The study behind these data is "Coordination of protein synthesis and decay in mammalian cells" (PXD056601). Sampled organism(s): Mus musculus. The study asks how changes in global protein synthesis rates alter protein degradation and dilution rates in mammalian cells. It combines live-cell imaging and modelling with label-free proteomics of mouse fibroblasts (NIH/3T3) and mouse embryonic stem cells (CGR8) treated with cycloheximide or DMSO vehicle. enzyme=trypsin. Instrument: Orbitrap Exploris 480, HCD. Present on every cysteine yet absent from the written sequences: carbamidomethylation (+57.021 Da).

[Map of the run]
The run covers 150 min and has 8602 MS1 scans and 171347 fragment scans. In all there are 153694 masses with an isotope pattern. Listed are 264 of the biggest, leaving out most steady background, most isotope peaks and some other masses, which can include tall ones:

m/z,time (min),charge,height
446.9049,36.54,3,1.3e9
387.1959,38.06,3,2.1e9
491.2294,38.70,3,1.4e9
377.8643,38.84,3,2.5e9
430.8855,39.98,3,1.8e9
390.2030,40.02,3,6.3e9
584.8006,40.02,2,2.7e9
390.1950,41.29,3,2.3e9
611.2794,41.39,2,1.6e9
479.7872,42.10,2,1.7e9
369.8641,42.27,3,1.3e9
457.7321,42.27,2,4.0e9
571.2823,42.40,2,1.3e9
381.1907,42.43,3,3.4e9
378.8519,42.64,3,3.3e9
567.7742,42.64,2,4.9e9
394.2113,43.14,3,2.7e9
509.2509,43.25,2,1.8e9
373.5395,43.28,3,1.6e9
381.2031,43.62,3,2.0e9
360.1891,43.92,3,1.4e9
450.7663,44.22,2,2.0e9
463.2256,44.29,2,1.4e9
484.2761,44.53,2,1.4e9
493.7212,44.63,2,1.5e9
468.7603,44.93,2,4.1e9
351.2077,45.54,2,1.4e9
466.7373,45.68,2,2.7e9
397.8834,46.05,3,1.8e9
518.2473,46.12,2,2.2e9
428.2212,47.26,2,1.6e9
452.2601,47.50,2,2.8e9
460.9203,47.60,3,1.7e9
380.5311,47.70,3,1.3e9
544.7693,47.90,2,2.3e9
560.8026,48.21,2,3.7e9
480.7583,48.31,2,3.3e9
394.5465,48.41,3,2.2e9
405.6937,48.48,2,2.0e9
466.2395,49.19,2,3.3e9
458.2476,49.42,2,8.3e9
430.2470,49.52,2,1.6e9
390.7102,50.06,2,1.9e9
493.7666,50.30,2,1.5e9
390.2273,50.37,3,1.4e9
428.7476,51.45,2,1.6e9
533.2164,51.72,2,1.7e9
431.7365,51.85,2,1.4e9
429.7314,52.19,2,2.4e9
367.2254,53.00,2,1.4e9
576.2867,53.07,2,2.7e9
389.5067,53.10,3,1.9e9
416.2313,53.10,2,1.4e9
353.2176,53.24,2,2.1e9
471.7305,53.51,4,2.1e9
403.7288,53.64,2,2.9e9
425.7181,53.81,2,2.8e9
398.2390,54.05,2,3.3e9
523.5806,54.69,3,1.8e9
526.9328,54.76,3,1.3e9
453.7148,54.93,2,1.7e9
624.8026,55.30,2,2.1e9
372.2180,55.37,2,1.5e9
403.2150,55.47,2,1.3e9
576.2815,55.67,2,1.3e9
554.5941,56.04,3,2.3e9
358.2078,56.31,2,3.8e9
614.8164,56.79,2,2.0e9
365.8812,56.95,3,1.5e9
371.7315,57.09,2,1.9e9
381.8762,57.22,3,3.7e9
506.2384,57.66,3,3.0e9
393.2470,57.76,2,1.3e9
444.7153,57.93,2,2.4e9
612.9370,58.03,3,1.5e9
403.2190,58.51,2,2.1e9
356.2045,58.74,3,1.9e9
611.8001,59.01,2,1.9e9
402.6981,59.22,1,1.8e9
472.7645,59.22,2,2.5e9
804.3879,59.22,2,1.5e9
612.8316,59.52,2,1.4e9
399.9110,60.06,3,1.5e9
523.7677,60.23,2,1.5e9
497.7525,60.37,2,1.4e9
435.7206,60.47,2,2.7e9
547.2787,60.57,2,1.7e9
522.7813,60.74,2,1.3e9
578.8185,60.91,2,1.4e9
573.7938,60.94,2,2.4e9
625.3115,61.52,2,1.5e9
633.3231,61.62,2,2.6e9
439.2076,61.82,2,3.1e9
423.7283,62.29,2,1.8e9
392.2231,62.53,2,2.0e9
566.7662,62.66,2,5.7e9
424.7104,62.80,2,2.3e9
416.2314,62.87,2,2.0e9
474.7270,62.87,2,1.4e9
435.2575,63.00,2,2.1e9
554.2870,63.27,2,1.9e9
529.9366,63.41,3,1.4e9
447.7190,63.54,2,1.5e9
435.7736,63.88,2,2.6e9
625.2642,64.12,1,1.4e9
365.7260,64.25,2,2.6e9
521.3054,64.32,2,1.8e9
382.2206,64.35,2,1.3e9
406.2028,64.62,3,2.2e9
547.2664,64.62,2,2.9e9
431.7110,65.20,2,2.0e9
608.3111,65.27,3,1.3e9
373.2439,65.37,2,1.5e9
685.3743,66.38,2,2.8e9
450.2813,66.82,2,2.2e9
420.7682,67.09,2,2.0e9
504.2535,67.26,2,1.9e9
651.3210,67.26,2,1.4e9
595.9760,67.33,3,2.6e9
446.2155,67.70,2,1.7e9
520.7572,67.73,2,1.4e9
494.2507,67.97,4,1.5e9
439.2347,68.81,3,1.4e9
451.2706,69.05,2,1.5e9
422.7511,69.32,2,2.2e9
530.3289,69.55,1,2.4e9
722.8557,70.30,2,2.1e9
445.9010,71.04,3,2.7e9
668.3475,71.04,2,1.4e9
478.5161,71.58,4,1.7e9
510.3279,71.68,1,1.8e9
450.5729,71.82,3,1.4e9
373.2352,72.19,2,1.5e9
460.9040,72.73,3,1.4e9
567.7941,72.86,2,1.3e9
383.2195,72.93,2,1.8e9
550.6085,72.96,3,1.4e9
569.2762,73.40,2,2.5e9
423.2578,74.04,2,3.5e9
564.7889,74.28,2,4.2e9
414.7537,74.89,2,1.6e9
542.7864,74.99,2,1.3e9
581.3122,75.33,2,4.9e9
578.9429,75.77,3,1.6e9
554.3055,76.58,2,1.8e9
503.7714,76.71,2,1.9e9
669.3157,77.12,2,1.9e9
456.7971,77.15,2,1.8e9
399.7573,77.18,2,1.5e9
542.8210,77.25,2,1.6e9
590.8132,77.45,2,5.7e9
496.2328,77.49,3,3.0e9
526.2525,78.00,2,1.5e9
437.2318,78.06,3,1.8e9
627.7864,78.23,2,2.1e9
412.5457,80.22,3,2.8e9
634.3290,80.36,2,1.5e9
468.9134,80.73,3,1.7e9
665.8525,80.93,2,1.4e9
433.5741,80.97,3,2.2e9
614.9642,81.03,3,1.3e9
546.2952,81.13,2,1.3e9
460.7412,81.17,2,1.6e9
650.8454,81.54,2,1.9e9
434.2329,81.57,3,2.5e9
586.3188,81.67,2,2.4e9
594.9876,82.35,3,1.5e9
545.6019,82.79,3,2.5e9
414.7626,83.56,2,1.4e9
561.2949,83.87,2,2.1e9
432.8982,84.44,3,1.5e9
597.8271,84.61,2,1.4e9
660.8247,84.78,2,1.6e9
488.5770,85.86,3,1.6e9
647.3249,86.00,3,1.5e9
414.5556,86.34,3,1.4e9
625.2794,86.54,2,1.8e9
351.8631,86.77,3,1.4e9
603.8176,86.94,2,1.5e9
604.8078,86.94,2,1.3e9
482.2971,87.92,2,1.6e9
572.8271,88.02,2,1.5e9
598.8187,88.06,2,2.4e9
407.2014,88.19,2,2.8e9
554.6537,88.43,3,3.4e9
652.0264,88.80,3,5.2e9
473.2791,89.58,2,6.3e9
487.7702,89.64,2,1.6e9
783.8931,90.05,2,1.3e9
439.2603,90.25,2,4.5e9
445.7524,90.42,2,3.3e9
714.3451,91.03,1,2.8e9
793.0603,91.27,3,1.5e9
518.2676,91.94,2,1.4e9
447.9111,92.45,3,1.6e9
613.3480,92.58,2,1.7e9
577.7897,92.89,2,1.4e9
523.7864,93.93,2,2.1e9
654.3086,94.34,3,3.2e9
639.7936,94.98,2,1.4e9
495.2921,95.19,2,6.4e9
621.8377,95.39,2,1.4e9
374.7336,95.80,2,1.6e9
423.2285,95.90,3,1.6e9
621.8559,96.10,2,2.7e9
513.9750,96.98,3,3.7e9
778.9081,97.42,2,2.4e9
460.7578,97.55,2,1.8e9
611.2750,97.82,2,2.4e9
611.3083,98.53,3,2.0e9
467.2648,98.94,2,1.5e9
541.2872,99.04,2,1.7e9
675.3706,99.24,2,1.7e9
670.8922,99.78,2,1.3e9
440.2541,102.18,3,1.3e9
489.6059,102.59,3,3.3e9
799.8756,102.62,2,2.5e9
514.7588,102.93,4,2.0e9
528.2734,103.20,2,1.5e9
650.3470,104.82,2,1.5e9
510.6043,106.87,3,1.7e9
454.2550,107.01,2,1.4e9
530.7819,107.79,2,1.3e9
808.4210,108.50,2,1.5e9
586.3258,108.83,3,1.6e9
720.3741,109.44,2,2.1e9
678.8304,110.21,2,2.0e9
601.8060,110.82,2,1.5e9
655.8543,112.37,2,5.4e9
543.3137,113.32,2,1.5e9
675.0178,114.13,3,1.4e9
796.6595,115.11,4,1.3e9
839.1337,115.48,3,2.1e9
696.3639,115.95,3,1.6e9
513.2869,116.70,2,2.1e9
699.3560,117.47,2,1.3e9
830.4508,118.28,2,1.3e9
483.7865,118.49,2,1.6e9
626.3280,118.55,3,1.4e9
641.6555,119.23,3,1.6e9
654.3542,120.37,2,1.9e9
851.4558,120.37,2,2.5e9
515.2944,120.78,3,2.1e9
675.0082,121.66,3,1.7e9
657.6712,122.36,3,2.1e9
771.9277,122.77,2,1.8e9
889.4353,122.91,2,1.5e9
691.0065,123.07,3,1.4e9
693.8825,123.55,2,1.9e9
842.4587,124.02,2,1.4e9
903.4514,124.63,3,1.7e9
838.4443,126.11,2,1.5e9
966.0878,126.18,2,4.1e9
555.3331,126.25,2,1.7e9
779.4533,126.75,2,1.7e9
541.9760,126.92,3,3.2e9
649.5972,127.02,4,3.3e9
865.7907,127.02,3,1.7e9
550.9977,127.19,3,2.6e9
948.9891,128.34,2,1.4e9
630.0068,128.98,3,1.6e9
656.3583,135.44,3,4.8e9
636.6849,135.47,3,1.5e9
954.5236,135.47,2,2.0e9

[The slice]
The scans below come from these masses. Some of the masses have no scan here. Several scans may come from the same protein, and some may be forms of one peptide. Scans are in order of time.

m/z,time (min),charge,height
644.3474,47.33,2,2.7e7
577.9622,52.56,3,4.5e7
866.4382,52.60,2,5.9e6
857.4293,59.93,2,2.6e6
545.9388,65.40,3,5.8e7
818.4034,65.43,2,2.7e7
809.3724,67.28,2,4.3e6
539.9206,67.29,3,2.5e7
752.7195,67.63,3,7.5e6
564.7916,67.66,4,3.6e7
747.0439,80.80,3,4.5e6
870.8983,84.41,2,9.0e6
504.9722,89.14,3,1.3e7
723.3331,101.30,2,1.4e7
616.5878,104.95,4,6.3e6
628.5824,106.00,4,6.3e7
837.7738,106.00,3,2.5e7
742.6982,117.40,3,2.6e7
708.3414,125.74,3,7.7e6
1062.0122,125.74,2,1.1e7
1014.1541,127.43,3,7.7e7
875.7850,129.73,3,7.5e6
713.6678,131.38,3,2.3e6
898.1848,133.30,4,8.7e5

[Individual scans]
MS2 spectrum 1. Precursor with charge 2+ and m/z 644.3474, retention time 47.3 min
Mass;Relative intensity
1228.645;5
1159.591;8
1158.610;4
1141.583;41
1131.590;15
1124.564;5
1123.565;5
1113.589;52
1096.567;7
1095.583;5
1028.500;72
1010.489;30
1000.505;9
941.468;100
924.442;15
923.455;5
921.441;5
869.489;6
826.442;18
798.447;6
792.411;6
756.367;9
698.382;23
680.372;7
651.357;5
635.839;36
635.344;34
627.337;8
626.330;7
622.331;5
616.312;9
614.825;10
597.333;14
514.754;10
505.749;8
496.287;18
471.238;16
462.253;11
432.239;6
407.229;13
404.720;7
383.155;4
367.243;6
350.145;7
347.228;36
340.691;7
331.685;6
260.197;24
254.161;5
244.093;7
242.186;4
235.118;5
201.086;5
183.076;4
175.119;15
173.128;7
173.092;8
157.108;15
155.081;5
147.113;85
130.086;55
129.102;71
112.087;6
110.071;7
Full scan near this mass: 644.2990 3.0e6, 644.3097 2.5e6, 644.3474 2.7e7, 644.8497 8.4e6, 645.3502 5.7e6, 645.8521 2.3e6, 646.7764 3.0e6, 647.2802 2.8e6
Proposed peptides:
  RPLETTQDSLK (confidence 99%)
Protein: HCLS1-binding protein 3 (Hs1bp3, Q3TC93)
Fragment assignments: 112.087 is immonium R-NH3, 129.102 is y1-H2O, 130.086 is y1-NH3, 147.113 is y1, 242.186 is y2-H2O, 244.093 is internal-QD, 254.161 is b2, 260.197 is y2, 340.691 is b6-H2O^2, 347.228 is y3, 367.243 is b3, 404.720 is b7-H2O^2, 462.253 is y4, 471.238 is b8^2, 496.287 is b4, 505.749 is b9-H2O^2, 514.754 is b9^2, 597.333 is b5, 635.344 is precursor-H2O^2, 635.839 is precursor-NH3^2, 680.372 is b6-H2O, 698.382 is b6, 792.411 is y7, 798.447 is a7, 826.442 is b7, 923.455 is b8-H2O, 924.442 is b8-NH3, 941.468 is b8, 1000.505 is a9, 1010.489 is b9-H2O, 1028.500 is b9, 1113.589 is a10, 1123.565 is b10-H2O, 1124.564 is b10-NH3, 1131.590 is y10, 1141.583 is b10

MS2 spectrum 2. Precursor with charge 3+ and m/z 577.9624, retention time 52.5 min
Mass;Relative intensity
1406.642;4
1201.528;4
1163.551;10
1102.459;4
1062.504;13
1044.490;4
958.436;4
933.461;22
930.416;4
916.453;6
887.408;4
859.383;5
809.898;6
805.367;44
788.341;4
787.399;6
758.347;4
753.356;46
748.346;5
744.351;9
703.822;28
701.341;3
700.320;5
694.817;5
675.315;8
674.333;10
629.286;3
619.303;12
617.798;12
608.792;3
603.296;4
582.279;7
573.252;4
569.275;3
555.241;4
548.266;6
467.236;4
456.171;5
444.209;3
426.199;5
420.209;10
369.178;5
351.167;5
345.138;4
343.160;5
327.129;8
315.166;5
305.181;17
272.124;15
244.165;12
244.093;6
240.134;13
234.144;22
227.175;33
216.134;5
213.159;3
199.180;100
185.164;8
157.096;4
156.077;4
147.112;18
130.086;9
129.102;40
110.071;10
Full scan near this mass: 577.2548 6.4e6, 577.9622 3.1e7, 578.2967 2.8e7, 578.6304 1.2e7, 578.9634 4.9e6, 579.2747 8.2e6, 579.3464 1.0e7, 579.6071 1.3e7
Proposed peptides:
  IIVGDATEKGEAQDASK (confidence 99%)
Protein: Splicing factor 45 (Rbm17, Q8JZX4)
Fragment assignments: 129.102 is y1-H2O, 130.086 is y1-NH3, 147.112 is y1, 157.096 is internal-VG, 185.164 is internal-IV-CO, 199.180 is a2, 213.159 is internal-IV, 216.134 is y2-H2O, 227.175 is b2, 234.144 is y2, 244.093 is internal-QD, 272.124 is internal-VGD, 305.181 is y3, 315.166 is internal-EKG, 343.160 is internal-VGDA, 345.138 is internal-GDAT, 420.209 is y4, 444.209 is internal-EKGE, 467.236 is y9^2, 548.266 is y5, 582.279 is y11^2, 608.792 is y12-H2O^2, 617.798 is y12^2, 619.303 is y6, 675.315 is y13^2, 694.817 is y14-H2O^2, 703.822 is y14^2, 744.351 is y15-H2O^2, 748.346 is y7, 753.356 is y15^2, 788.341 is y8-NH3, 805.367 is y8, 809.898 is y16^2, 933.461 is y9, 1044.490 is y10-H2O, 1062.504 is y10, 1163.551 is y11, 1406.642 is y14

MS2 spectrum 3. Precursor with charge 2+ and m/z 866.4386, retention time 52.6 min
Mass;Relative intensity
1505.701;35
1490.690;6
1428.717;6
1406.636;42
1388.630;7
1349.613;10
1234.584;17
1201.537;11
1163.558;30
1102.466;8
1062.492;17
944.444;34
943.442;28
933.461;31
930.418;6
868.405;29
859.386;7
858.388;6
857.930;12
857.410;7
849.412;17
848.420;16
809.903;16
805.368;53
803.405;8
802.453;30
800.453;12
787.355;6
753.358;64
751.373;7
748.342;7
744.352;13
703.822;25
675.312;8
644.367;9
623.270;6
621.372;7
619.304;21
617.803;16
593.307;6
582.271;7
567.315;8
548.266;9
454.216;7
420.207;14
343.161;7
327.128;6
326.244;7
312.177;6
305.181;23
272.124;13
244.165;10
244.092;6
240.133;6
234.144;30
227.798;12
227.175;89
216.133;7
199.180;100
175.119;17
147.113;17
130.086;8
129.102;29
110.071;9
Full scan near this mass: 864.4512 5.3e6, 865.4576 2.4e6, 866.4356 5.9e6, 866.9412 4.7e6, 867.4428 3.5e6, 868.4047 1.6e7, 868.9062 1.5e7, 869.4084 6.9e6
Same neutral mass as scan 2, at another charge and at about the same time. The peaks in common include that scan's y11, y11^2, y12^2, y13^2, y14, y14^2, y15^2 and y16^2.
Proposed peptides:
  IIVGDATEKGEAQDASK (confidence 99%)
Protein: Splicing factor 45 (Rbm17, Q8JZX4)
Fragment assignments: 129.102 is y1-H2O, 130.086 is y1-NH3, 147.113 is y1, 199.180 is a2, 216.133 is y2-H2O, 227.175 is b2, 234.144 is y2, 244.092 is internal-QD, 272.124 is internal-VGD, 305.181 is y3, 326.244 is b3, 343.161 is internal-VGDA, 420.207 is y4, 548.266 is y5, 582.271 is y11^2, 617.803 is y12^2, 619.304 is y6, 675.312 is y13^2, 703.822 is y14^2, 744.352 is y15-H2O^2, 748.342 is y7, 753.358 is y15^2, 787.355 is y8-H2O, 805.368 is y8, 809.903 is y16^2, 857.930 is precursor-NH3^2, 933.461 is y9, 1062.492 is y10, 1163.558 is y11, 1234.584 is y12, 1349.613 is y13, 1388.630 is y14-H2O, 1406.636 is y14, 1505.701 is y15

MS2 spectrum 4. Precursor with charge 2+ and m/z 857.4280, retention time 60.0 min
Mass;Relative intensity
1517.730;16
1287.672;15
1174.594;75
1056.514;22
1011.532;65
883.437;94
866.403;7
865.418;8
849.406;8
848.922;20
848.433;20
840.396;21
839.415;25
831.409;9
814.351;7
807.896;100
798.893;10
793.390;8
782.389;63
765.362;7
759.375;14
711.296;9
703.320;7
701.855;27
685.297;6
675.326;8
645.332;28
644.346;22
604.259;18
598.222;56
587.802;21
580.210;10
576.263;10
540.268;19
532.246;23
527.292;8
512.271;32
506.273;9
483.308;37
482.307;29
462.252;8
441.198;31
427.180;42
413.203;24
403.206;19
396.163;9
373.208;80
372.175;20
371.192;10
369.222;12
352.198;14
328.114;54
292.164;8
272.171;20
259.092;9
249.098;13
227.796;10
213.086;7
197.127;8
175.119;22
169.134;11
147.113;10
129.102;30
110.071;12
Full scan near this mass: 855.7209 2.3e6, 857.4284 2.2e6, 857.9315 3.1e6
Proposed peptides:
  VPDDIYKTHLENNR (confidence 99%)
Protein: 26S proteasome non-ATPase regulatory subunit 2 (Psmd2, Q8VDM4)
Fragment assignments: 110.071 is immonium H, 169.134 is a2, 175.119 is y1, 197.127 is b2, 213.086 is internal-PD, 292.164 is internal-YK, 328.114 is internal-PDD, 352.198 is internal-THL, 403.206 is y3, 427.180 is b4, 441.198 is internal-PDDI, 506.273 is y8^2, 512.271 is a5, 532.246 is y4, 540.268 is b5, 587.802 is y9^2, 604.259 is internal-PDDIY, 644.346 is y10^2, 645.332 is y5, 701.855 is y11^2, 703.320 is b6, 759.375 is y12^2, 765.362 is y6-NH3, 782.389 is y6, 798.893 is y13-H2O^2, 807.896 is y13^2, 831.409 is b7, 848.433 is precursor-H2O^2, 848.922 is precursor-NH3^2, 865.418 is y7-H2O, 866.403 is y7-NH3, 883.437 is y7, 1011.532 is y8, 1174.594 is y9, 1287.672 is y10, 1517.730 is y12

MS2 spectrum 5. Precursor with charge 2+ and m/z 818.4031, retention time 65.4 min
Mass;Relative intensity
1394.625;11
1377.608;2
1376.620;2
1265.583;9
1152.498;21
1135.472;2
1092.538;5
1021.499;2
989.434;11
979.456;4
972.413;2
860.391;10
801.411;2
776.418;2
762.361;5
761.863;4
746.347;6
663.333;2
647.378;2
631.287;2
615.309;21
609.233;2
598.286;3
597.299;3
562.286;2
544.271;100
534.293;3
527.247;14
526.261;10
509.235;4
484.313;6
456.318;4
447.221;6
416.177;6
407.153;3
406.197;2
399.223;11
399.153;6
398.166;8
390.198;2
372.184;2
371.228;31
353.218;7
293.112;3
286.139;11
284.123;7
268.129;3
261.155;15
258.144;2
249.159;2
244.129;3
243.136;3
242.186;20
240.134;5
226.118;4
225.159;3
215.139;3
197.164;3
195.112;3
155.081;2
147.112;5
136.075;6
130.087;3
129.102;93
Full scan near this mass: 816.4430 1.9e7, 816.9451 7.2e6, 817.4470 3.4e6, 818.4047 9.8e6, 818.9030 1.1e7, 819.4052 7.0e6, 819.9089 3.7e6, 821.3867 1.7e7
Proposed peptides:
  LKEIYENMAPGENK (confidence 99%)
Protein: 26S proteasome non-ATPase regulatory subunit 2 (Psmd2, Q8VDM4)
Fragment assignments: 129.102 is y1-H2O, 130.087 is y1-NH3, 136.075 is immonium Y, 147.112 is y1, 155.081 is internal-PG, 215.139 is internal-EI-CO, 225.159 is b2-NH3, 226.118 is internal-APG, 240.134 is internal-KE-H2O, 242.186 is b2, 243.136 is internal-EI, 244.129 is y2-NH3, 258.144 is internal-KE, 261.155 is y2, 284.123 is internal-PGE, 293.112 is internal-YE, 353.218 is b3-H2O, 371.228 is b3, 372.184 is y3-H2O, 390.198 is y3, 398.166 is internal-PGEN, 406.197 is internal-EIY, 407.153 is internal-YEN, 447.221 is y4, 456.318 is a4, 484.313 is b4, 526.261 is y5-H2O, 527.247 is y5-NH3, 534.293 is internal-KEIY, 544.271 is y5, 597.299 is y6-H2O, 598.286 is y6-NH3, 615.309 is y6, 647.378 is b5, 746.347 is y7, 761.863 is y13^2, 762.361 is y13^2 M+1, 776.418 is b6, 860.391 is y8, 972.413 is y9-NH3, 989.434 is y9, 1021.499 is b8, 1092.538 is b9, 1135.472 is y10-NH3, 1152.498 is y10, 1265.583 is y11, 1376.620 is y12-H2O, 1377.608 is y12-NH3, 1394.625 is y12

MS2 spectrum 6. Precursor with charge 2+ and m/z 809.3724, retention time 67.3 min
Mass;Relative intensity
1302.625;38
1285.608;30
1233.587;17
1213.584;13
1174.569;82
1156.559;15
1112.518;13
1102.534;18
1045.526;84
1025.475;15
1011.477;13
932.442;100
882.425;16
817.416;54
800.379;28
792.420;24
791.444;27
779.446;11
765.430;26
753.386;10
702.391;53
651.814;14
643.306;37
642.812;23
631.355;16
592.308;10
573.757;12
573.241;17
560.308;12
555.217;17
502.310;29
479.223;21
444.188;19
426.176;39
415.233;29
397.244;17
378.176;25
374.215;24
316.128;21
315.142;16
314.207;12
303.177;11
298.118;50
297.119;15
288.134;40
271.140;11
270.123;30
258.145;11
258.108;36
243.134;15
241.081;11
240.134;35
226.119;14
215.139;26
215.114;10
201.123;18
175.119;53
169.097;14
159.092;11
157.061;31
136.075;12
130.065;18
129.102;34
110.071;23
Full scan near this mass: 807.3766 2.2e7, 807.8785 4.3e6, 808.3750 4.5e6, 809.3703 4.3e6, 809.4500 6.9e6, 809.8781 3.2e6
Proposed peptides:
  EWQELDDAEKAQR (confidence 90%)
Protein: 26S proteasome non-ATPase regulatory subunit 2 (Psmd2, Q8VDM4)
Fragment assignments: 159.092 is immonium W, 175.119 is y1, 215.139 is internal-EL-CO, 240.134 is internal-EK-H2O, 243.134 is internal-EL, 258.108 is internal-QE, 258.145 is internal-EK, 288.134 is a2, 298.118 is b2-H2O, 303.177 is y2, 315.142 is internal-WQ, 316.128 is b2, 374.215 is y3, 426.176 is b3-H2O, 444.188 is b3, 502.310 is y4, 555.217 is b4-H2O, 631.355 is y5, 642.812 is y11-H2O^2, 643.306 is y11-NH3^2, 651.814 is y11^2, 702.391 is y6, 800.379 is precursor-H2O^2, 817.416 is y7, 932.442 is y8, 1045.526 is y9, 1156.559 is y10-H2O, 1174.569 is y10, 1285.608 is y11-NH3, 1302.625 is y11
Probably co-isolated: STSETTEEAFSSSVR (2+, m/z 809.36): 753.386 is y7, 882.425 is y8, 1011.477 is y9, 1112.518 is y10

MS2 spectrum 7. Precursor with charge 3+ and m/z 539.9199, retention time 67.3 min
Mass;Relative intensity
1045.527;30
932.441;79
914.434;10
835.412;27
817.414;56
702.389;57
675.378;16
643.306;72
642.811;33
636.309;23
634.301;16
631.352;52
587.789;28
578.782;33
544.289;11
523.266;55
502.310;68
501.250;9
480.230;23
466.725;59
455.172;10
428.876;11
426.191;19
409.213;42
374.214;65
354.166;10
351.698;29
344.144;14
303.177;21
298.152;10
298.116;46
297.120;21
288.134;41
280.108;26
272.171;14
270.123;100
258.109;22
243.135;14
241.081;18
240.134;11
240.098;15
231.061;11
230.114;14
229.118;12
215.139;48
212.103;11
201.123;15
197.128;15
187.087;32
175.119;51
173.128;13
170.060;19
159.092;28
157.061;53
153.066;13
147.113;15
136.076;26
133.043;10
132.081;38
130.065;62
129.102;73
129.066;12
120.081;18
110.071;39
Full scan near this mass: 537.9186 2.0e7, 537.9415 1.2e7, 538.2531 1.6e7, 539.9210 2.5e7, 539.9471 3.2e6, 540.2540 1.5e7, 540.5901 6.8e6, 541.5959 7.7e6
Same neutral mass as scan 6, in a different charge state and at about the same time. Shared peaks include scan 6's y2, y3, y4, y5, y6, y7, y8 and y9.
Proposed peptides:
  EWQELDDAEKAQR (confidence 98%)
Protein: 26S proteasome non-ATPase regulatory subunit 2 (Psmd2, Q8VDM4)
Fragment assignments: 159.092 is immonium W, 175.119 is y1, 201.123 is internal-LD-CO, 215.139 is internal-EL-CO, 229.118 is internal-LD, 230.114 is internal-QE-CO, 231.061 is internal-DD, 240.098 is internal-QE-H2O, 243.135 is internal-EL, 258.109 is internal-QE, 288.134 is a2, 298.116 is b2-H2O, 303.177 is y2, 344.144 is internal-LDD, 351.698 is y6^2, 374.214 is y3, 409.213 is y7^2, 466.725 is y8^2, 502.310 is y4, 523.266 is y9^2, 578.782 is y10-H2O^2, 587.789 is y10^2, 631.352 is y5, 642.811 is y11-H2O^2, 643.306 is y11-NH3^2, 702.389 is y6, 817.414 is y7, 914.434 is y8-H2O, 932.441 is y8, 1045.527 is y9

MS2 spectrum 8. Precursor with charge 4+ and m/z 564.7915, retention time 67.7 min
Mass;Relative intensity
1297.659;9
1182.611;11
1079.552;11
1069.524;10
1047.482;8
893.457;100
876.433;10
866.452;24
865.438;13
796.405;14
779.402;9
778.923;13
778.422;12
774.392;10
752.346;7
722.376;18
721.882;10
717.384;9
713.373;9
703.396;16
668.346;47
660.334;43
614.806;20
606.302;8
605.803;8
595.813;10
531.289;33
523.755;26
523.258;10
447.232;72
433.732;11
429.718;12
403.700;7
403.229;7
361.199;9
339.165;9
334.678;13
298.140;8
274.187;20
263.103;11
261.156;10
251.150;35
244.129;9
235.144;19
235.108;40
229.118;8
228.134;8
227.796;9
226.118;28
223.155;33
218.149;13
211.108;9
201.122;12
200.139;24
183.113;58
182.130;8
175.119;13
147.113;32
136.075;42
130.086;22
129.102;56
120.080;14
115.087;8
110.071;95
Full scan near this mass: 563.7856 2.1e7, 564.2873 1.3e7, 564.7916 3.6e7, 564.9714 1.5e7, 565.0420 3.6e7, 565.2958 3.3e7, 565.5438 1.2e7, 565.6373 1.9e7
Proposed peptides:
  QVQNAHTGLDLSVPQHQEVR (confidence 90%)
Protein: HCLS1-binding protein 3 (Hs1bp3, Q3TC93)
Fragment assignments: 110.071 is immonium H, 175.119 is y1, 183.113 is internal-LS-H2O, 200.139 is a2, 201.122 is internal-LS, 211.108 is b2-NH3, 226.118 is internal-PQ, 228.134 is b2, 229.118 is internal-LD, 274.187 is y2, 334.678 is y5^2, 339.165 is b3-NH3, 403.229 is y3, 447.232 is y7^2, 523.258 is b5-H2O, 523.755 is b10-H2O^2, 531.289 is y4, 668.346 is y5, 796.405 is y6, 876.433 is y7-NH3, 893.457 is y7, 1047.482 is b10-NH3, 1079.552 is y9

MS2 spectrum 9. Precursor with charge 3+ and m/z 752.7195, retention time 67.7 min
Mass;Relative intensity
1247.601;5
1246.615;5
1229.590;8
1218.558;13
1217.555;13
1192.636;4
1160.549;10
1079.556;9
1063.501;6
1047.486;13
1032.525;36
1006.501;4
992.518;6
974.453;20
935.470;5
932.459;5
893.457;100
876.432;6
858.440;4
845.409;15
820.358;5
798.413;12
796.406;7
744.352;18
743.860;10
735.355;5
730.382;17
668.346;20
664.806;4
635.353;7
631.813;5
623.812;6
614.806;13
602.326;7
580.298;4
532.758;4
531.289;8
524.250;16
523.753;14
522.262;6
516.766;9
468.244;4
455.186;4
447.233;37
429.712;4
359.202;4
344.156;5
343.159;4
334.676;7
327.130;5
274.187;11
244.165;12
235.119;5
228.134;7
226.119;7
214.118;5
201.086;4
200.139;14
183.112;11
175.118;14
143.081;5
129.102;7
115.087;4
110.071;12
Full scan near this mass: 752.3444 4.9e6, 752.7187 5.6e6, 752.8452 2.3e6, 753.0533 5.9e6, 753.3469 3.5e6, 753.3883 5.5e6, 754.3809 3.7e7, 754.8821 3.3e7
The same neutral mass as scan 8, in a different charge state and at about the same time. The peaks in common include scan 8's y2, y4, y5, y5^2, y6, y7, y7^2 and y9.
Proposed peptides:
  QVQNAHTGLDLSVPQHQEVR (confidence 99%)
Protein: HCLS1-binding protein 3 (Hs1bp3, Q3TC93)
Fragment assignments: 110.071 is immonium H, 175.118 is y1, 200.139 is a2, 226.119 is internal-PQ, 228.134 is b2, 274.187 is y2, 334.676 is y5^2, 447.233 is y7^2, 523.753 is b10-H2O^2, 524.250 is b5-NH3, 531.289 is y4, 532.758 is b10^2, 580.298 is b11-H2O^2, 623.812 is b12-H2O^2, 668.346 is y5, 730.382 is y13-H2O^2, 796.406 is y6, 858.440 is y15^2, 876.432 is y7-NH3, 893.457 is y7, 932.459 is b9-NH3, 992.518 is y8, 1006.501 is y18-NH3^2, 1047.486 is b10-NH3, 1079.556 is y9, 1192.636 is y10, 1246.615 is b12-H2O, 1247.601 is b12-NH3

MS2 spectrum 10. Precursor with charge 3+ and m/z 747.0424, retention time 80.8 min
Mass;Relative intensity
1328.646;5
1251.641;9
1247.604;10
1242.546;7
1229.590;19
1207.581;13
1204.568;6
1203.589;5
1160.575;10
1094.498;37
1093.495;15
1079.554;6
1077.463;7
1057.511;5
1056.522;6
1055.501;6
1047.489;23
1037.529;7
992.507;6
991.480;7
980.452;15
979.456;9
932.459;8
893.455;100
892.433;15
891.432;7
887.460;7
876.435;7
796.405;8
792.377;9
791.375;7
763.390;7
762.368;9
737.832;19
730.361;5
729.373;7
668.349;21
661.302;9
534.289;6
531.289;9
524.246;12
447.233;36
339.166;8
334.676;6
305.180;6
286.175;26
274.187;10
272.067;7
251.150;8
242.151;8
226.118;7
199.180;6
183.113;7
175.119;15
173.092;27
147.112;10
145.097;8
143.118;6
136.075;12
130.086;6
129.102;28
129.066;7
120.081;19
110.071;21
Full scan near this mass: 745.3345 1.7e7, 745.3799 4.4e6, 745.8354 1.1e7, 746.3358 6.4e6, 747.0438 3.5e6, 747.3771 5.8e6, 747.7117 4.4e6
Relative to scan 9, the neutral mass is about 17.03 Da lighter. Recurring here: scan 9's y2, y4, y5, y5^2, y6, y7, y7^2 and y9.
Proposed peptides:
  (pyro)-QVQNAHTGLDLSVPQHQEVR (confidence 99%)
Protein: HCLS1-binding protein 3 (Hs1bp3, Q3TC93)
Fragment assignments: 110.071 is immonium H, 175.119 is y1, 183.113 is a2, 226.118 is internal-PQ, 274.187 is y2, 334.676 is y5^2, 339.166 is b3, 447.233 is y7^2, 524.246 is b5, 531.289 is y4, 661.302 is b6, 668.349 is y5, 796.405 is y6, 876.435 is y7-NH3, 893.455 is y7, 932.459 is b9, 1047.489 is b10, 1079.554 is y9, 1160.575 is b11, 1229.590 is b12-H2O, 1247.604 is b12, 1328.646 is b13-H2O

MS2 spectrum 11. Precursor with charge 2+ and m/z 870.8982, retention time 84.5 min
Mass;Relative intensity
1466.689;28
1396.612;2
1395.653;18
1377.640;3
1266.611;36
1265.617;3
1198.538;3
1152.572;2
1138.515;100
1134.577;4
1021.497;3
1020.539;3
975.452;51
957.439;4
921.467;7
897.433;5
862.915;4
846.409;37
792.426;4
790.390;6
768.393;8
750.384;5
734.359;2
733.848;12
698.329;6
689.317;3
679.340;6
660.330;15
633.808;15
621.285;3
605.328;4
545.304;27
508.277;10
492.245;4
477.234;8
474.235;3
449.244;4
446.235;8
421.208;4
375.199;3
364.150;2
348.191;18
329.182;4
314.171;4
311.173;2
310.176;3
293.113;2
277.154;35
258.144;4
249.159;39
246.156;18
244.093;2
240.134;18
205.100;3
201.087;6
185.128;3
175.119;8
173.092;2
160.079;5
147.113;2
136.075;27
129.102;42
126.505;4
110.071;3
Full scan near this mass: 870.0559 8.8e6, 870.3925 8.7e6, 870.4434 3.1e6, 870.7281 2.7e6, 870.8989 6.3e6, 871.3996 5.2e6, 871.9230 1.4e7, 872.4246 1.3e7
Proposed peptides: unidentified

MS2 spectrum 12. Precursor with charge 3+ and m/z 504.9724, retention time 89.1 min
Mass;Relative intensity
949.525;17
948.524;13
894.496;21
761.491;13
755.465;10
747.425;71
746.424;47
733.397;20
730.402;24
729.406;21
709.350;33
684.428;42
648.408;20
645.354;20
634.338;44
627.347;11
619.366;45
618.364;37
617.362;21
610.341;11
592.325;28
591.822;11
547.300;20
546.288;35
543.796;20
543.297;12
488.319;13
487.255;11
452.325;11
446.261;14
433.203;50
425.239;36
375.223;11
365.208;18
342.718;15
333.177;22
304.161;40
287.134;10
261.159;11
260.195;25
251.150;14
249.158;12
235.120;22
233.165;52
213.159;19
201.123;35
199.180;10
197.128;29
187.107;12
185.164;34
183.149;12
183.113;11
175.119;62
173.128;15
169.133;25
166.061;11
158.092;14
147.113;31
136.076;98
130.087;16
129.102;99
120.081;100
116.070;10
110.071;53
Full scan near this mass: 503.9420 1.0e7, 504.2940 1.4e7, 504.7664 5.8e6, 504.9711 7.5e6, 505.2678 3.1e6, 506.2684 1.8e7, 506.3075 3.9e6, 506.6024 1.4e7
Proposed peptides:
  TKQSTVLAPVIDLK (confidence 90%)
Protein: Splicing factor 45 (Rbm17, Q8JZX4)
Fragment assignments: 129.102 is y1-H2O, 130.087 is y1-NH3, 147.113 is y1, 260.195 is y2, 342.718 is y6^2, 375.223 is y3, 546.288 is b5, 617.362 is a6, 645.354 is b6, 684.428 is y6, 755.465 is y7

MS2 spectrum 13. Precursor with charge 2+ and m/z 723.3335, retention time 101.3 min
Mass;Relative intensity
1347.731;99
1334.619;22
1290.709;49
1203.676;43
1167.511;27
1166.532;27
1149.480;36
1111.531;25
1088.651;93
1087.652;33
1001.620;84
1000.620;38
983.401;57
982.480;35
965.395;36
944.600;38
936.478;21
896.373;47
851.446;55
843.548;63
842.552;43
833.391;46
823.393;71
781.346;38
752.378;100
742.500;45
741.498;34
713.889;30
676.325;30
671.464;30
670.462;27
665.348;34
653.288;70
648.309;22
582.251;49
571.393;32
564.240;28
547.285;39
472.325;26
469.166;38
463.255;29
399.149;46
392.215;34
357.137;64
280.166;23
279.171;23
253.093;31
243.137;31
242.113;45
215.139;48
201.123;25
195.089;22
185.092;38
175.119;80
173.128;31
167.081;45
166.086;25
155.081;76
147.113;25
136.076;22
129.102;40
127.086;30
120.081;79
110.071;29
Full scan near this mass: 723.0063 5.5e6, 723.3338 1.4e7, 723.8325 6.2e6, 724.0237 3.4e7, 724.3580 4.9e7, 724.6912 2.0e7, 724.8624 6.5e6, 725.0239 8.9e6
Proposed peptides:
  DHDTLAQDSPSLF (confidence 99%)
Protein: HCLS1-binding protein 3 (Hs1bp3, Q3TC93)
Fragment assignments: 110.071 is immonium H, 120.081 is immonium F, 166.086 is y1, 253.093 is b2, 279.171 is y2, 463.255 is y4, 469.166 is b4, 564.240 is b5-H2O, 582.251 is b5, 653.288 is b6, 781.346 is b7, 896.373 is b8, 965.395 is b9-H2O, 983.401 is b9, 1149.480 is b11-H2O
Probably co-isolated: GHPDLQGQPADDIFESIGDR (3+, m/z 723.01): 175.119 is y1, 195.089 is b2, 547.285 is y5, 648.309 is b6, 676.325 is y6, 823.393 is y7, 833.391 is b8, 936.478 is y8, 1166.532 is y10, 1334.619 is y12

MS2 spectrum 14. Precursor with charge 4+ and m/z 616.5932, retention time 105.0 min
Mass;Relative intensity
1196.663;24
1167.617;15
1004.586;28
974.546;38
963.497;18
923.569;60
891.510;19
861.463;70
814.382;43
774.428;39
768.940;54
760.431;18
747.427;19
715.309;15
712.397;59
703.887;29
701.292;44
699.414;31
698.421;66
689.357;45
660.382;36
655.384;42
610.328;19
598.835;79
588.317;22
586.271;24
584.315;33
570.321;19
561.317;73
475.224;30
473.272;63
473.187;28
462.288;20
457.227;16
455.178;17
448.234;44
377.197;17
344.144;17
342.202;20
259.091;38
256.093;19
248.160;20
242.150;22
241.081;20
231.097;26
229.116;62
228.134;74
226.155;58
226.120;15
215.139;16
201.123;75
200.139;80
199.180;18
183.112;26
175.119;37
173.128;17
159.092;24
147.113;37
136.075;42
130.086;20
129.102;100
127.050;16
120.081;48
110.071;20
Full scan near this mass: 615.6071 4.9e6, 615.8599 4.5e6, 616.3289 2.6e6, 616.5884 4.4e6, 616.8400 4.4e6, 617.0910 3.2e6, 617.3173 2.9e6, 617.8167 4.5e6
Proposed peptides:
  VEEDLDLILNLGSEPKPKPQTK (confidence 90%)
Protein: HCLS1-binding protein 3 (Hs1bp3, Q3TC93)
Fragment assignments: 129.102 is y1-H2O, 130.086 is y1-NH3, 147.113 is y1, 201.123 is a2, 226.120 is internal-PQ, 226.155 is internal-PK, 228.134 is y4-H2O^2, 229.116 is b2, 231.097 is internal-EE-CO, 241.081 is internal-EE-H2O, 248.160 is y2, 259.091 is internal-EE, 342.202 is internal-LDL, 344.144 is internal-DLD, 455.178 is b4-H2O, 457.227 is internal-DLDL, 462.288 is y8^2, 473.187 is b4, 473.272 is y4, 561.317 is y10-H2O^2, 570.321 is y10^2, 586.271 is b5, 598.835 is y11^2, 698.421 is y6, 701.292 is b6, 703.887 is y13-NH3^2, 712.397 is y13^2, 760.431 is y14-NH3^2, 768.940 is y14^2, 814.382 is b7, 923.569 is y8, 1196.663 is y11

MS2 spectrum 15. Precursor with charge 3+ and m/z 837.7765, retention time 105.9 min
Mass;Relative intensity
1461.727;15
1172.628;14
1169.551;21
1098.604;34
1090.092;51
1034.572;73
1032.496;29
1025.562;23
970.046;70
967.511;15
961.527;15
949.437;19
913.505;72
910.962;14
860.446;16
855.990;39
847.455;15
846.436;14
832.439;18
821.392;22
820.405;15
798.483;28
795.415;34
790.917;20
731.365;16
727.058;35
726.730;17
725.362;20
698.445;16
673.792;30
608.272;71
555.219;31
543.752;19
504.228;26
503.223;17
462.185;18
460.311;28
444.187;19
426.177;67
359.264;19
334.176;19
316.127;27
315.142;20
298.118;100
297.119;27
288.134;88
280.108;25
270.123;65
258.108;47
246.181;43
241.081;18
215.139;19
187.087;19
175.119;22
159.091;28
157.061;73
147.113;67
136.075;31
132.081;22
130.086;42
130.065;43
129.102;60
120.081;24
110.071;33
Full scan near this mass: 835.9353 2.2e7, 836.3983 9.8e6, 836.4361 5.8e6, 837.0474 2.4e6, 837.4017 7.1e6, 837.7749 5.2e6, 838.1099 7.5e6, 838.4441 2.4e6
Compared with scan 7, this peptide measures about 893.57 Da heavier. Shifted by that mass, divided by the ion's charge: that scan's y6^2 to 798.483 (y14^2 here), y7^2 to 855.990 (y15^2 here), y8^2 to 913.505 (y16^2 here), y9^2 to 970.046 (y17^2 here), y10^2 to 1034.572 (y18^2 here).
Proposed peptides:
  EWQELDDAEKAQREPLLTLVK (confidence 99%)
Protein: 26S proteasome non-ATPase regulatory subunit 2 (Psmd2, Q8VDM4)
Fragment assignments: 129.102 is y1-H2O, 130.086 is y1-NH3, 147.113 is y1, 159.091 is immonium W, 215.139 is internal-LT, 246.181 is y2, 258.108 is internal-QE, 288.134 is a2, 298.118 is b2-H2O, 316.127 is b2, 359.264 is y3, 426.177 is b3-H2O, 444.187 is b3, 460.311 is y4, 555.219 is b4-H2O, 698.445 is y12^2, 798.483 is y14^2, 855.990 is y15^2, 913.505 is y16^2, 961.527 is y17-NH3^2, 970.046 is y17^2, 1025.562 is y18-H2O^2, 1034.572 is y18^2, 1090.092 is y19-NH3^2, 1098.604 is y19^2

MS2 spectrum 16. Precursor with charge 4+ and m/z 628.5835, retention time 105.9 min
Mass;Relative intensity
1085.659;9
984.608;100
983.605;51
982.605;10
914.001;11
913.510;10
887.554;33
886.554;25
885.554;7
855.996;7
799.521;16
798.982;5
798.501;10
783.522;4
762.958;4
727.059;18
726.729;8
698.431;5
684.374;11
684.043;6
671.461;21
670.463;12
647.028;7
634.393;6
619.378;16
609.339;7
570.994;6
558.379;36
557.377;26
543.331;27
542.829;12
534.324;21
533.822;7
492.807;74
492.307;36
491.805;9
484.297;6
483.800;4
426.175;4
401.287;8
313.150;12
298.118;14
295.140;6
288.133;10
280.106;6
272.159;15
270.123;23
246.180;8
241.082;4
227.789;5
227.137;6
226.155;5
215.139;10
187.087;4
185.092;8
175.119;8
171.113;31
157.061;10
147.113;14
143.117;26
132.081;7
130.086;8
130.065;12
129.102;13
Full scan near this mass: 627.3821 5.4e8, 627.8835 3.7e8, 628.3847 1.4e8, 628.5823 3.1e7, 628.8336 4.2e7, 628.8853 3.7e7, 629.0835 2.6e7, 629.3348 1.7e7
Same neutral mass as scan 15, in a different charge state and at about the same time. Shared peaks include that scan's y1, y2, y12^2, y15^2 and y16^2.
Proposed peptides:
  EWQELDDAEKAQREPLLTLVK (confidence 90%)
Protein: 26S proteasome non-ATPase regulatory subunit 2 (Psmd2, Q8VDM4)
Fragment assignments: 129.102 is y1-H2O, 130.086 is y1-NH3, 147.113 is y1, 246.180 is y2, 288.133 is a2, 298.118 is b2-H2O, 426.175 is b3-H2O, 570.994 is y15^3, 609.339 is y16^3, 634.393 is y11^2, 647.028 is y17^3, 698.431 is y12^2, 762.958 is y13^2, 783.522 is y7, 855.996 is y15^2, 913.510 is y16^2

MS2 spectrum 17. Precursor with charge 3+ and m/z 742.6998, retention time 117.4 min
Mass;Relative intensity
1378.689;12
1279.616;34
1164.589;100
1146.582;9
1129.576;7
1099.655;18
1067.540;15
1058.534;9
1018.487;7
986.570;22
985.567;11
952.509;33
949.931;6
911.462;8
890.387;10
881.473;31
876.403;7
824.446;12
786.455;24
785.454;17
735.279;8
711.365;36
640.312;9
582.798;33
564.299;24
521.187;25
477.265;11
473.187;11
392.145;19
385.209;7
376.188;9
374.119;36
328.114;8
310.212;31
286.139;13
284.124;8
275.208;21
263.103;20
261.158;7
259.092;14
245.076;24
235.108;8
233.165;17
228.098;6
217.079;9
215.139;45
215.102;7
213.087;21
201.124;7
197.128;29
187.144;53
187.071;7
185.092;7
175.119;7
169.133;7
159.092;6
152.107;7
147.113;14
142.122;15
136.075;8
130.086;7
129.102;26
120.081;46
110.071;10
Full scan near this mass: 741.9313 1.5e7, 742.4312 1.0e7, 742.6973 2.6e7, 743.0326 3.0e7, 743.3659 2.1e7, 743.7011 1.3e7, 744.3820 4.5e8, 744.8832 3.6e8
Proposed peptides:
  LTIFDEEVDPDAGLFSSDKK (confidence 99%)
Protein: HCLS1-binding protein 3 (Hs1bp3, Q3TC93)
Fragment assignments: 120.081 is immonium F, 129.102 is y1-H2O, 130.086 is y1-NH3, 147.113 is y1, 185.092 is internal-DP-CO, 187.144 is a2, 197.128 is b2-H2O, 213.087 is internal-DP, 215.102 is internal-VD, 215.139 is b2, 233.165 is internal-IF-CO, 235.108 is internal-FS, 245.076 is internal-DE, 259.092 is internal-EE, 261.158 is internal-IF, 263.103 is internal-FD, 275.208 is y2, 284.124 is internal-PDA, 310.212 is b3-H2O, 328.114 is internal-DPD, 374.119 is internal-DEE, 376.188 is internal-IFD, 392.145 is internal-FDE, 473.187 is internal-DEEV, 477.265 is y4, 521.187 is internal-FDEE, 564.299 is y5, 582.798 is y11^2, 640.312 is y12^2, 711.365 is y6, 824.446 is y7, 876.403 is y16^2, 881.473 is y8, 949.931 is y17^2, 952.509 is y9, 1067.540 is y10, 1146.582 is y11-H2O, 1164.589 is y11, 1279.616 is y12, 1378.689 is y13
Probably co-isolated: EGVVITVPAIISER (2+, m/z 741.93): 175.119 is y1, 187.071 is b2, 286.139 is b3, 385.209 is b4, 785.454 is y7, 985.567 is y9

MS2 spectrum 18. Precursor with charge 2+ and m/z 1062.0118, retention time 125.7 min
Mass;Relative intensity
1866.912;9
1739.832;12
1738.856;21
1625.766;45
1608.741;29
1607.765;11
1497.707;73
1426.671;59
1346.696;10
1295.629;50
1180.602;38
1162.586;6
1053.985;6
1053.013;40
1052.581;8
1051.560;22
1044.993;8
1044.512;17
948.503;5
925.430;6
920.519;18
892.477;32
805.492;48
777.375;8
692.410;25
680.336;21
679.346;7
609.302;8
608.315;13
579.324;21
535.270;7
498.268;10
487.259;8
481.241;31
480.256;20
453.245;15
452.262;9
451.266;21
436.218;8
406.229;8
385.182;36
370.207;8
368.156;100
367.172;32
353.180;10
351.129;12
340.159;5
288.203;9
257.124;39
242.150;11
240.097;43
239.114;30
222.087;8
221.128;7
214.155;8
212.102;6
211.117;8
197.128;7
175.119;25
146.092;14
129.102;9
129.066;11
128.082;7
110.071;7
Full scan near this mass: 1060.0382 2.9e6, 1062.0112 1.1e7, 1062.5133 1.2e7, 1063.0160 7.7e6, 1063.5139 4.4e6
Proposed peptides:
  QQQIQAMDEMDILQYIR (confidence 99%)
Protein: HCLS1-binding protein 3 (Hs1bp3, Q3TC93)
Fragment assignments: 175.119 is y1, 214.155 is internal-QI-CO, 239.114 is b2-H2O, 240.097 is b2-NH3, 242.150 is internal-QI, 257.124 is b2, 288.203 is y2, 367.172 is b3-H2O, 368.156 is b3-NH3, 370.207 is internal-QQI, 385.182 is b3, 451.266 is y3, 480.256 is b4-H2O, 481.241 is b4-NH3, 498.268 is b4, 579.324 is y4, 608.315 is b5-H2O, 609.302 is b5-NH3, 679.346 is b6-H2O, 680.336 is b6-NH3, 692.410 is y5, 805.492 is y6, 920.519 is y7, 1051.560 is y8, 1053.013 is precursor-H2O^2, 1162.586 is y9-H2O, 1180.602 is y9, 1295.629 is y10, 1426.671 is y11, 1497.707 is y12, 1607.765 is y13-H2O, 1608.741 is y13-NH3, 1625.766 is y13, 1738.856 is y14, 1866.912 is y15

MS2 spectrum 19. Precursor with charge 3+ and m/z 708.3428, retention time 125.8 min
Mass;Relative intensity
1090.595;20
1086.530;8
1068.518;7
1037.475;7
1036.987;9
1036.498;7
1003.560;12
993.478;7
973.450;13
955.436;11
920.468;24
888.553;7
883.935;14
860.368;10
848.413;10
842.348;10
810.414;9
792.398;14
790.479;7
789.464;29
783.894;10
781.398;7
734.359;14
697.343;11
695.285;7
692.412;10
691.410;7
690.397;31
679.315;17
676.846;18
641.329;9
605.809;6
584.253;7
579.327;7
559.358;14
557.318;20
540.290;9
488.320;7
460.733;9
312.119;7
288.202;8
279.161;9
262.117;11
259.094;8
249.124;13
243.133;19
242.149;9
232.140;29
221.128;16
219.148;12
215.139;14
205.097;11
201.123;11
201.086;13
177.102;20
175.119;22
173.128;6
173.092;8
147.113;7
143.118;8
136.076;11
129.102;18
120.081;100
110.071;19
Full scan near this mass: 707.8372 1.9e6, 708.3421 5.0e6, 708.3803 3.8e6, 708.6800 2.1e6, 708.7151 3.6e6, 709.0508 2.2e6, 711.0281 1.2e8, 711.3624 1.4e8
Same neutral mass as scan 18, in a different charge state and at about the same time. Shared peaks include that scan's y1, y2, y4 and y5.
Proposed peptides:
  QQQIQAMDEMDILQYIR (confidence 90%)
Protein: HCLS1-binding protein 3 (Hs1bp3, Q3TC93)
Fragment assignments: 136.076 is immonium Y, 175.119 is y1, 288.202 is y2, 579.327 is y4, 692.412 is y5
Probably co-isolated: VQHQDALQISDVVMASLLR (3+, m/z 708.38): 488.320 is y4, 559.358 is y5, 679.315 is b6, 690.397 is y6, 789.464 is y7, 792.398 is b7, 1003.560 is y9, 1090.595 is y10

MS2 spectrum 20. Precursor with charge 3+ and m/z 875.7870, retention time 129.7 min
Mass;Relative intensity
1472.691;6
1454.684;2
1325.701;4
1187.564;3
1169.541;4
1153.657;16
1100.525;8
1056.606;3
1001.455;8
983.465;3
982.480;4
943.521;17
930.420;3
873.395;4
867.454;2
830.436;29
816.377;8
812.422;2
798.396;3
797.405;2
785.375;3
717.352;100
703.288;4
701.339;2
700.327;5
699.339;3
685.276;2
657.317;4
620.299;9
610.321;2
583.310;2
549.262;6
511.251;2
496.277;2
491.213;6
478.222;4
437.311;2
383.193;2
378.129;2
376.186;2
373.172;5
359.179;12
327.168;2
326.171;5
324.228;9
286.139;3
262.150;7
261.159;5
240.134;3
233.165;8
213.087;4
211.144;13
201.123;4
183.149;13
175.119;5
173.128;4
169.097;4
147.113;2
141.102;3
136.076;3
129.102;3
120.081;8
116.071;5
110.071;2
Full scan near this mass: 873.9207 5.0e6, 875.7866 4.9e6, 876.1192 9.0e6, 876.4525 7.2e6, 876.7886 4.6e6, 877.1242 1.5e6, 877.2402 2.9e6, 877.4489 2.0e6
Proposed peptides:
  LFDDPDLGGAVSLGDPLLLPAASESR (confidence 99%)
Protein: HCLS1-binding protein 3 (Hs1bp3, Q3TC93)
Fragment assignments: 120.081 is immonium F, 141.102 is internal-PA-CO, 169.097 is internal-PA, 173.128 is internal-SL-CO, 175.119 is y1, 183.149 is internal-PL-CO, 201.123 is internal-SL, 211.144 is internal-PL, 213.087 is internal-DP, 233.165 is a2, 240.134 is internal-PAA, 261.159 is b2, 262.150 is y2, 286.139 is internal-DLG, 324.228 is internal-PLL, 326.171 is internal-PDL, 327.168 is internal-PAAS, 359.179 is y7^2, 373.172 is internal-SLGD, 376.186 is b3, 378.129 is internal-FDD, 383.193 is internal-PDLG, 437.311 is internal-PLLL, 478.222 is y4, 491.213 is b4, 511.251 is internal-PDLGGA, 549.262 is y5, 620.299 is y6, 685.276 is b6-H2O, 699.339 is y7-H2O, 700.327 is y7-NH3, 703.288 is b6, 717.352 is y7, 812.422 is y8-H2O, 816.377 is b7, 830.436 is y8, 873.395 is b8, 930.420 is b9, 943.521 is y9, 1001.455 is b10, 1056.606 is y10, 1100.525 is b11, 1153.657 is y11, 1169.541 is b12-H2O, 1187.564 is b12, 1325.701 is y13, 1454.684 is b15-H2O, 1472.691 is b15

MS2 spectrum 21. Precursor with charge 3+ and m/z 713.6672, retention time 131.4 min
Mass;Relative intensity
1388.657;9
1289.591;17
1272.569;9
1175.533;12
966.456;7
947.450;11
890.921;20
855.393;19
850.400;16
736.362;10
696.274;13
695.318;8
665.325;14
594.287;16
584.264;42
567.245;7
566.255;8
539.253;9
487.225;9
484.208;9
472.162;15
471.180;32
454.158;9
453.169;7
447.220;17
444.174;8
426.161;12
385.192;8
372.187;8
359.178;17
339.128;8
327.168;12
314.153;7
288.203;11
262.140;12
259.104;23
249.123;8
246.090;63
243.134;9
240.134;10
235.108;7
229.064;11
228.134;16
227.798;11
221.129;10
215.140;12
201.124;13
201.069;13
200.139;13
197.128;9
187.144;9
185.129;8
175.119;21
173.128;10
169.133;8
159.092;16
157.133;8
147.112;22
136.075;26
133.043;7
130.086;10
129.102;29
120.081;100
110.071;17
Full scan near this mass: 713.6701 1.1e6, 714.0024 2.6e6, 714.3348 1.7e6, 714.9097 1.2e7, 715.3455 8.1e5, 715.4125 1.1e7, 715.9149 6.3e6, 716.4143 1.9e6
Proposed peptides: unidentified

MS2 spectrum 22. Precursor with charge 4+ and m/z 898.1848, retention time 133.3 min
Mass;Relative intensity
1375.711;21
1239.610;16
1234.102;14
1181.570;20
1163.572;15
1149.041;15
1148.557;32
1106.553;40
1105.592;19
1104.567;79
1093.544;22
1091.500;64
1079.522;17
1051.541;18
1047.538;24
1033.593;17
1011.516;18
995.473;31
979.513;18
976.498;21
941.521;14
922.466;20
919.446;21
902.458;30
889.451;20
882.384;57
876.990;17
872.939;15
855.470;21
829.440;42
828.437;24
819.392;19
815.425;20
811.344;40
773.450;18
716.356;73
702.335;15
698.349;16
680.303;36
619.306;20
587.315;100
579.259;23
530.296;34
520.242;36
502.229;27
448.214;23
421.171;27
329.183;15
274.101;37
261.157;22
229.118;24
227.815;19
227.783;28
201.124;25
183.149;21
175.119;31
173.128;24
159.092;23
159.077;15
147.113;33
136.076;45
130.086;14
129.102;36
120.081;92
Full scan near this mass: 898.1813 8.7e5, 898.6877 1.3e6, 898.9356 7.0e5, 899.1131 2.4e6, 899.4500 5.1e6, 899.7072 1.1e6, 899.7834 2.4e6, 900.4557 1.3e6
Proposed peptides:
  LKEIYENMAPGENKCFAADIISVLAMTMSGER via the M+1 peak (confidence 90%)
Protein: 26S proteasome non-ATPase regulatory subunit 2 (Psmd2, Q8VDM4)
Fragment assignments: 120.081 is immonium F, 136.076 is immonium Y, 175.119 is y1, 274.101 is internal-SGE, 448.214 is y4, 520.242 is internal-IYEN, 579.259 is y5, 680.303 is y6, 811.344 is y7, 882.384 is y8, 995.473 is y9, 1091.500 is b19^2, 1163.572 is y11-H2O, 1181.570 is y11

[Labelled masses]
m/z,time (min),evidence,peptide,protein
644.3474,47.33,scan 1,RPLETTQDSLK,Hs1bp3
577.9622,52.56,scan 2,IIVGDATEKGEAQDASK,Rbm17
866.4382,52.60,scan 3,IIVGDATEKGEAQDASK,Rbm17
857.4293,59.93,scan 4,VPDDIYKTHLENNR,Psmd2
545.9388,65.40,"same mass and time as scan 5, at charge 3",LKEIYENMAPGENK,Psmd2
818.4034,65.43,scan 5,LKEIYENMAPGENK,Psmd2
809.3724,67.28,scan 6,EWQELDDAEKAQR,Psmd2
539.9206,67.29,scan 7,EWQELDDAEKAQR,Psmd2
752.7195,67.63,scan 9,QVQNAHTGLDLSVPQHQEVR,Hs1bp3
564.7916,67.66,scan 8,QVQNAHTGLDLSVPQHQEVR,Hs1bp3
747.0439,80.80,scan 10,(pyro)-QVQNAHTGLDLSVPQHQEVR,Hs1bp3
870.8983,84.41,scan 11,not assigned,-
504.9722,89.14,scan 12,TKQSTVLAPVIDLK,Rbm17
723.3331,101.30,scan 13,DHDTLAQDSPSLF,Hs1bp3
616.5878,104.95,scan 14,VEEDLDLILNLGSEPKPKPQTK,Hs1bp3
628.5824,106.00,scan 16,EWQELDDAEKAQREPLLTLVK,Psmd2
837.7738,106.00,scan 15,EWQELDDAEKAQREPLLTLVK,Psmd2
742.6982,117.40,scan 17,LTIFDEEVDPDAGLFSSDKK,Hs1bp3
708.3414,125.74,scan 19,QQQIQAMDEMDILQYIR,Hs1bp3
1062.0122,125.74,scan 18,QQQIQAMDEMDILQYIR,Hs1bp3
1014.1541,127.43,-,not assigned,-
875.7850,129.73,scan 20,LFDDPDLGGAVSLGDPLLLPAASESR,Hs1bp3
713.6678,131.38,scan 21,not assigned,-
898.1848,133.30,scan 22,LKEIYENMAPGENKCFAADIISVLAMTMSGER via the M+1 peak,Psmd2

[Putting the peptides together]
- Scans 1, 8, 9, 10, 13, 14, 17, 18, 19 and 20: 7 peptides of HCLS1-binding protein 3 (Hs1bp3, Q3TC93). These scans cover residues 12-31, 233-252, 258-294, 312-333 and 366-395 of its 395 residues.
- Scans 2, 3 and 12: 2 peptides of Splicing factor 45 (Rbm17, Q8JZX4). These scans cover residues 45-58 and 277-293 of its 405 residues.
- Scans 4, 5, 6, 7, 15, 16 and 22: 5 peptides of 26S proteasome non-ATPase regulatory subunit 2 (Psmd2, Q8VDM4). These scans cover residues 106-137, 169-189 and 344-357 of its 908 residues.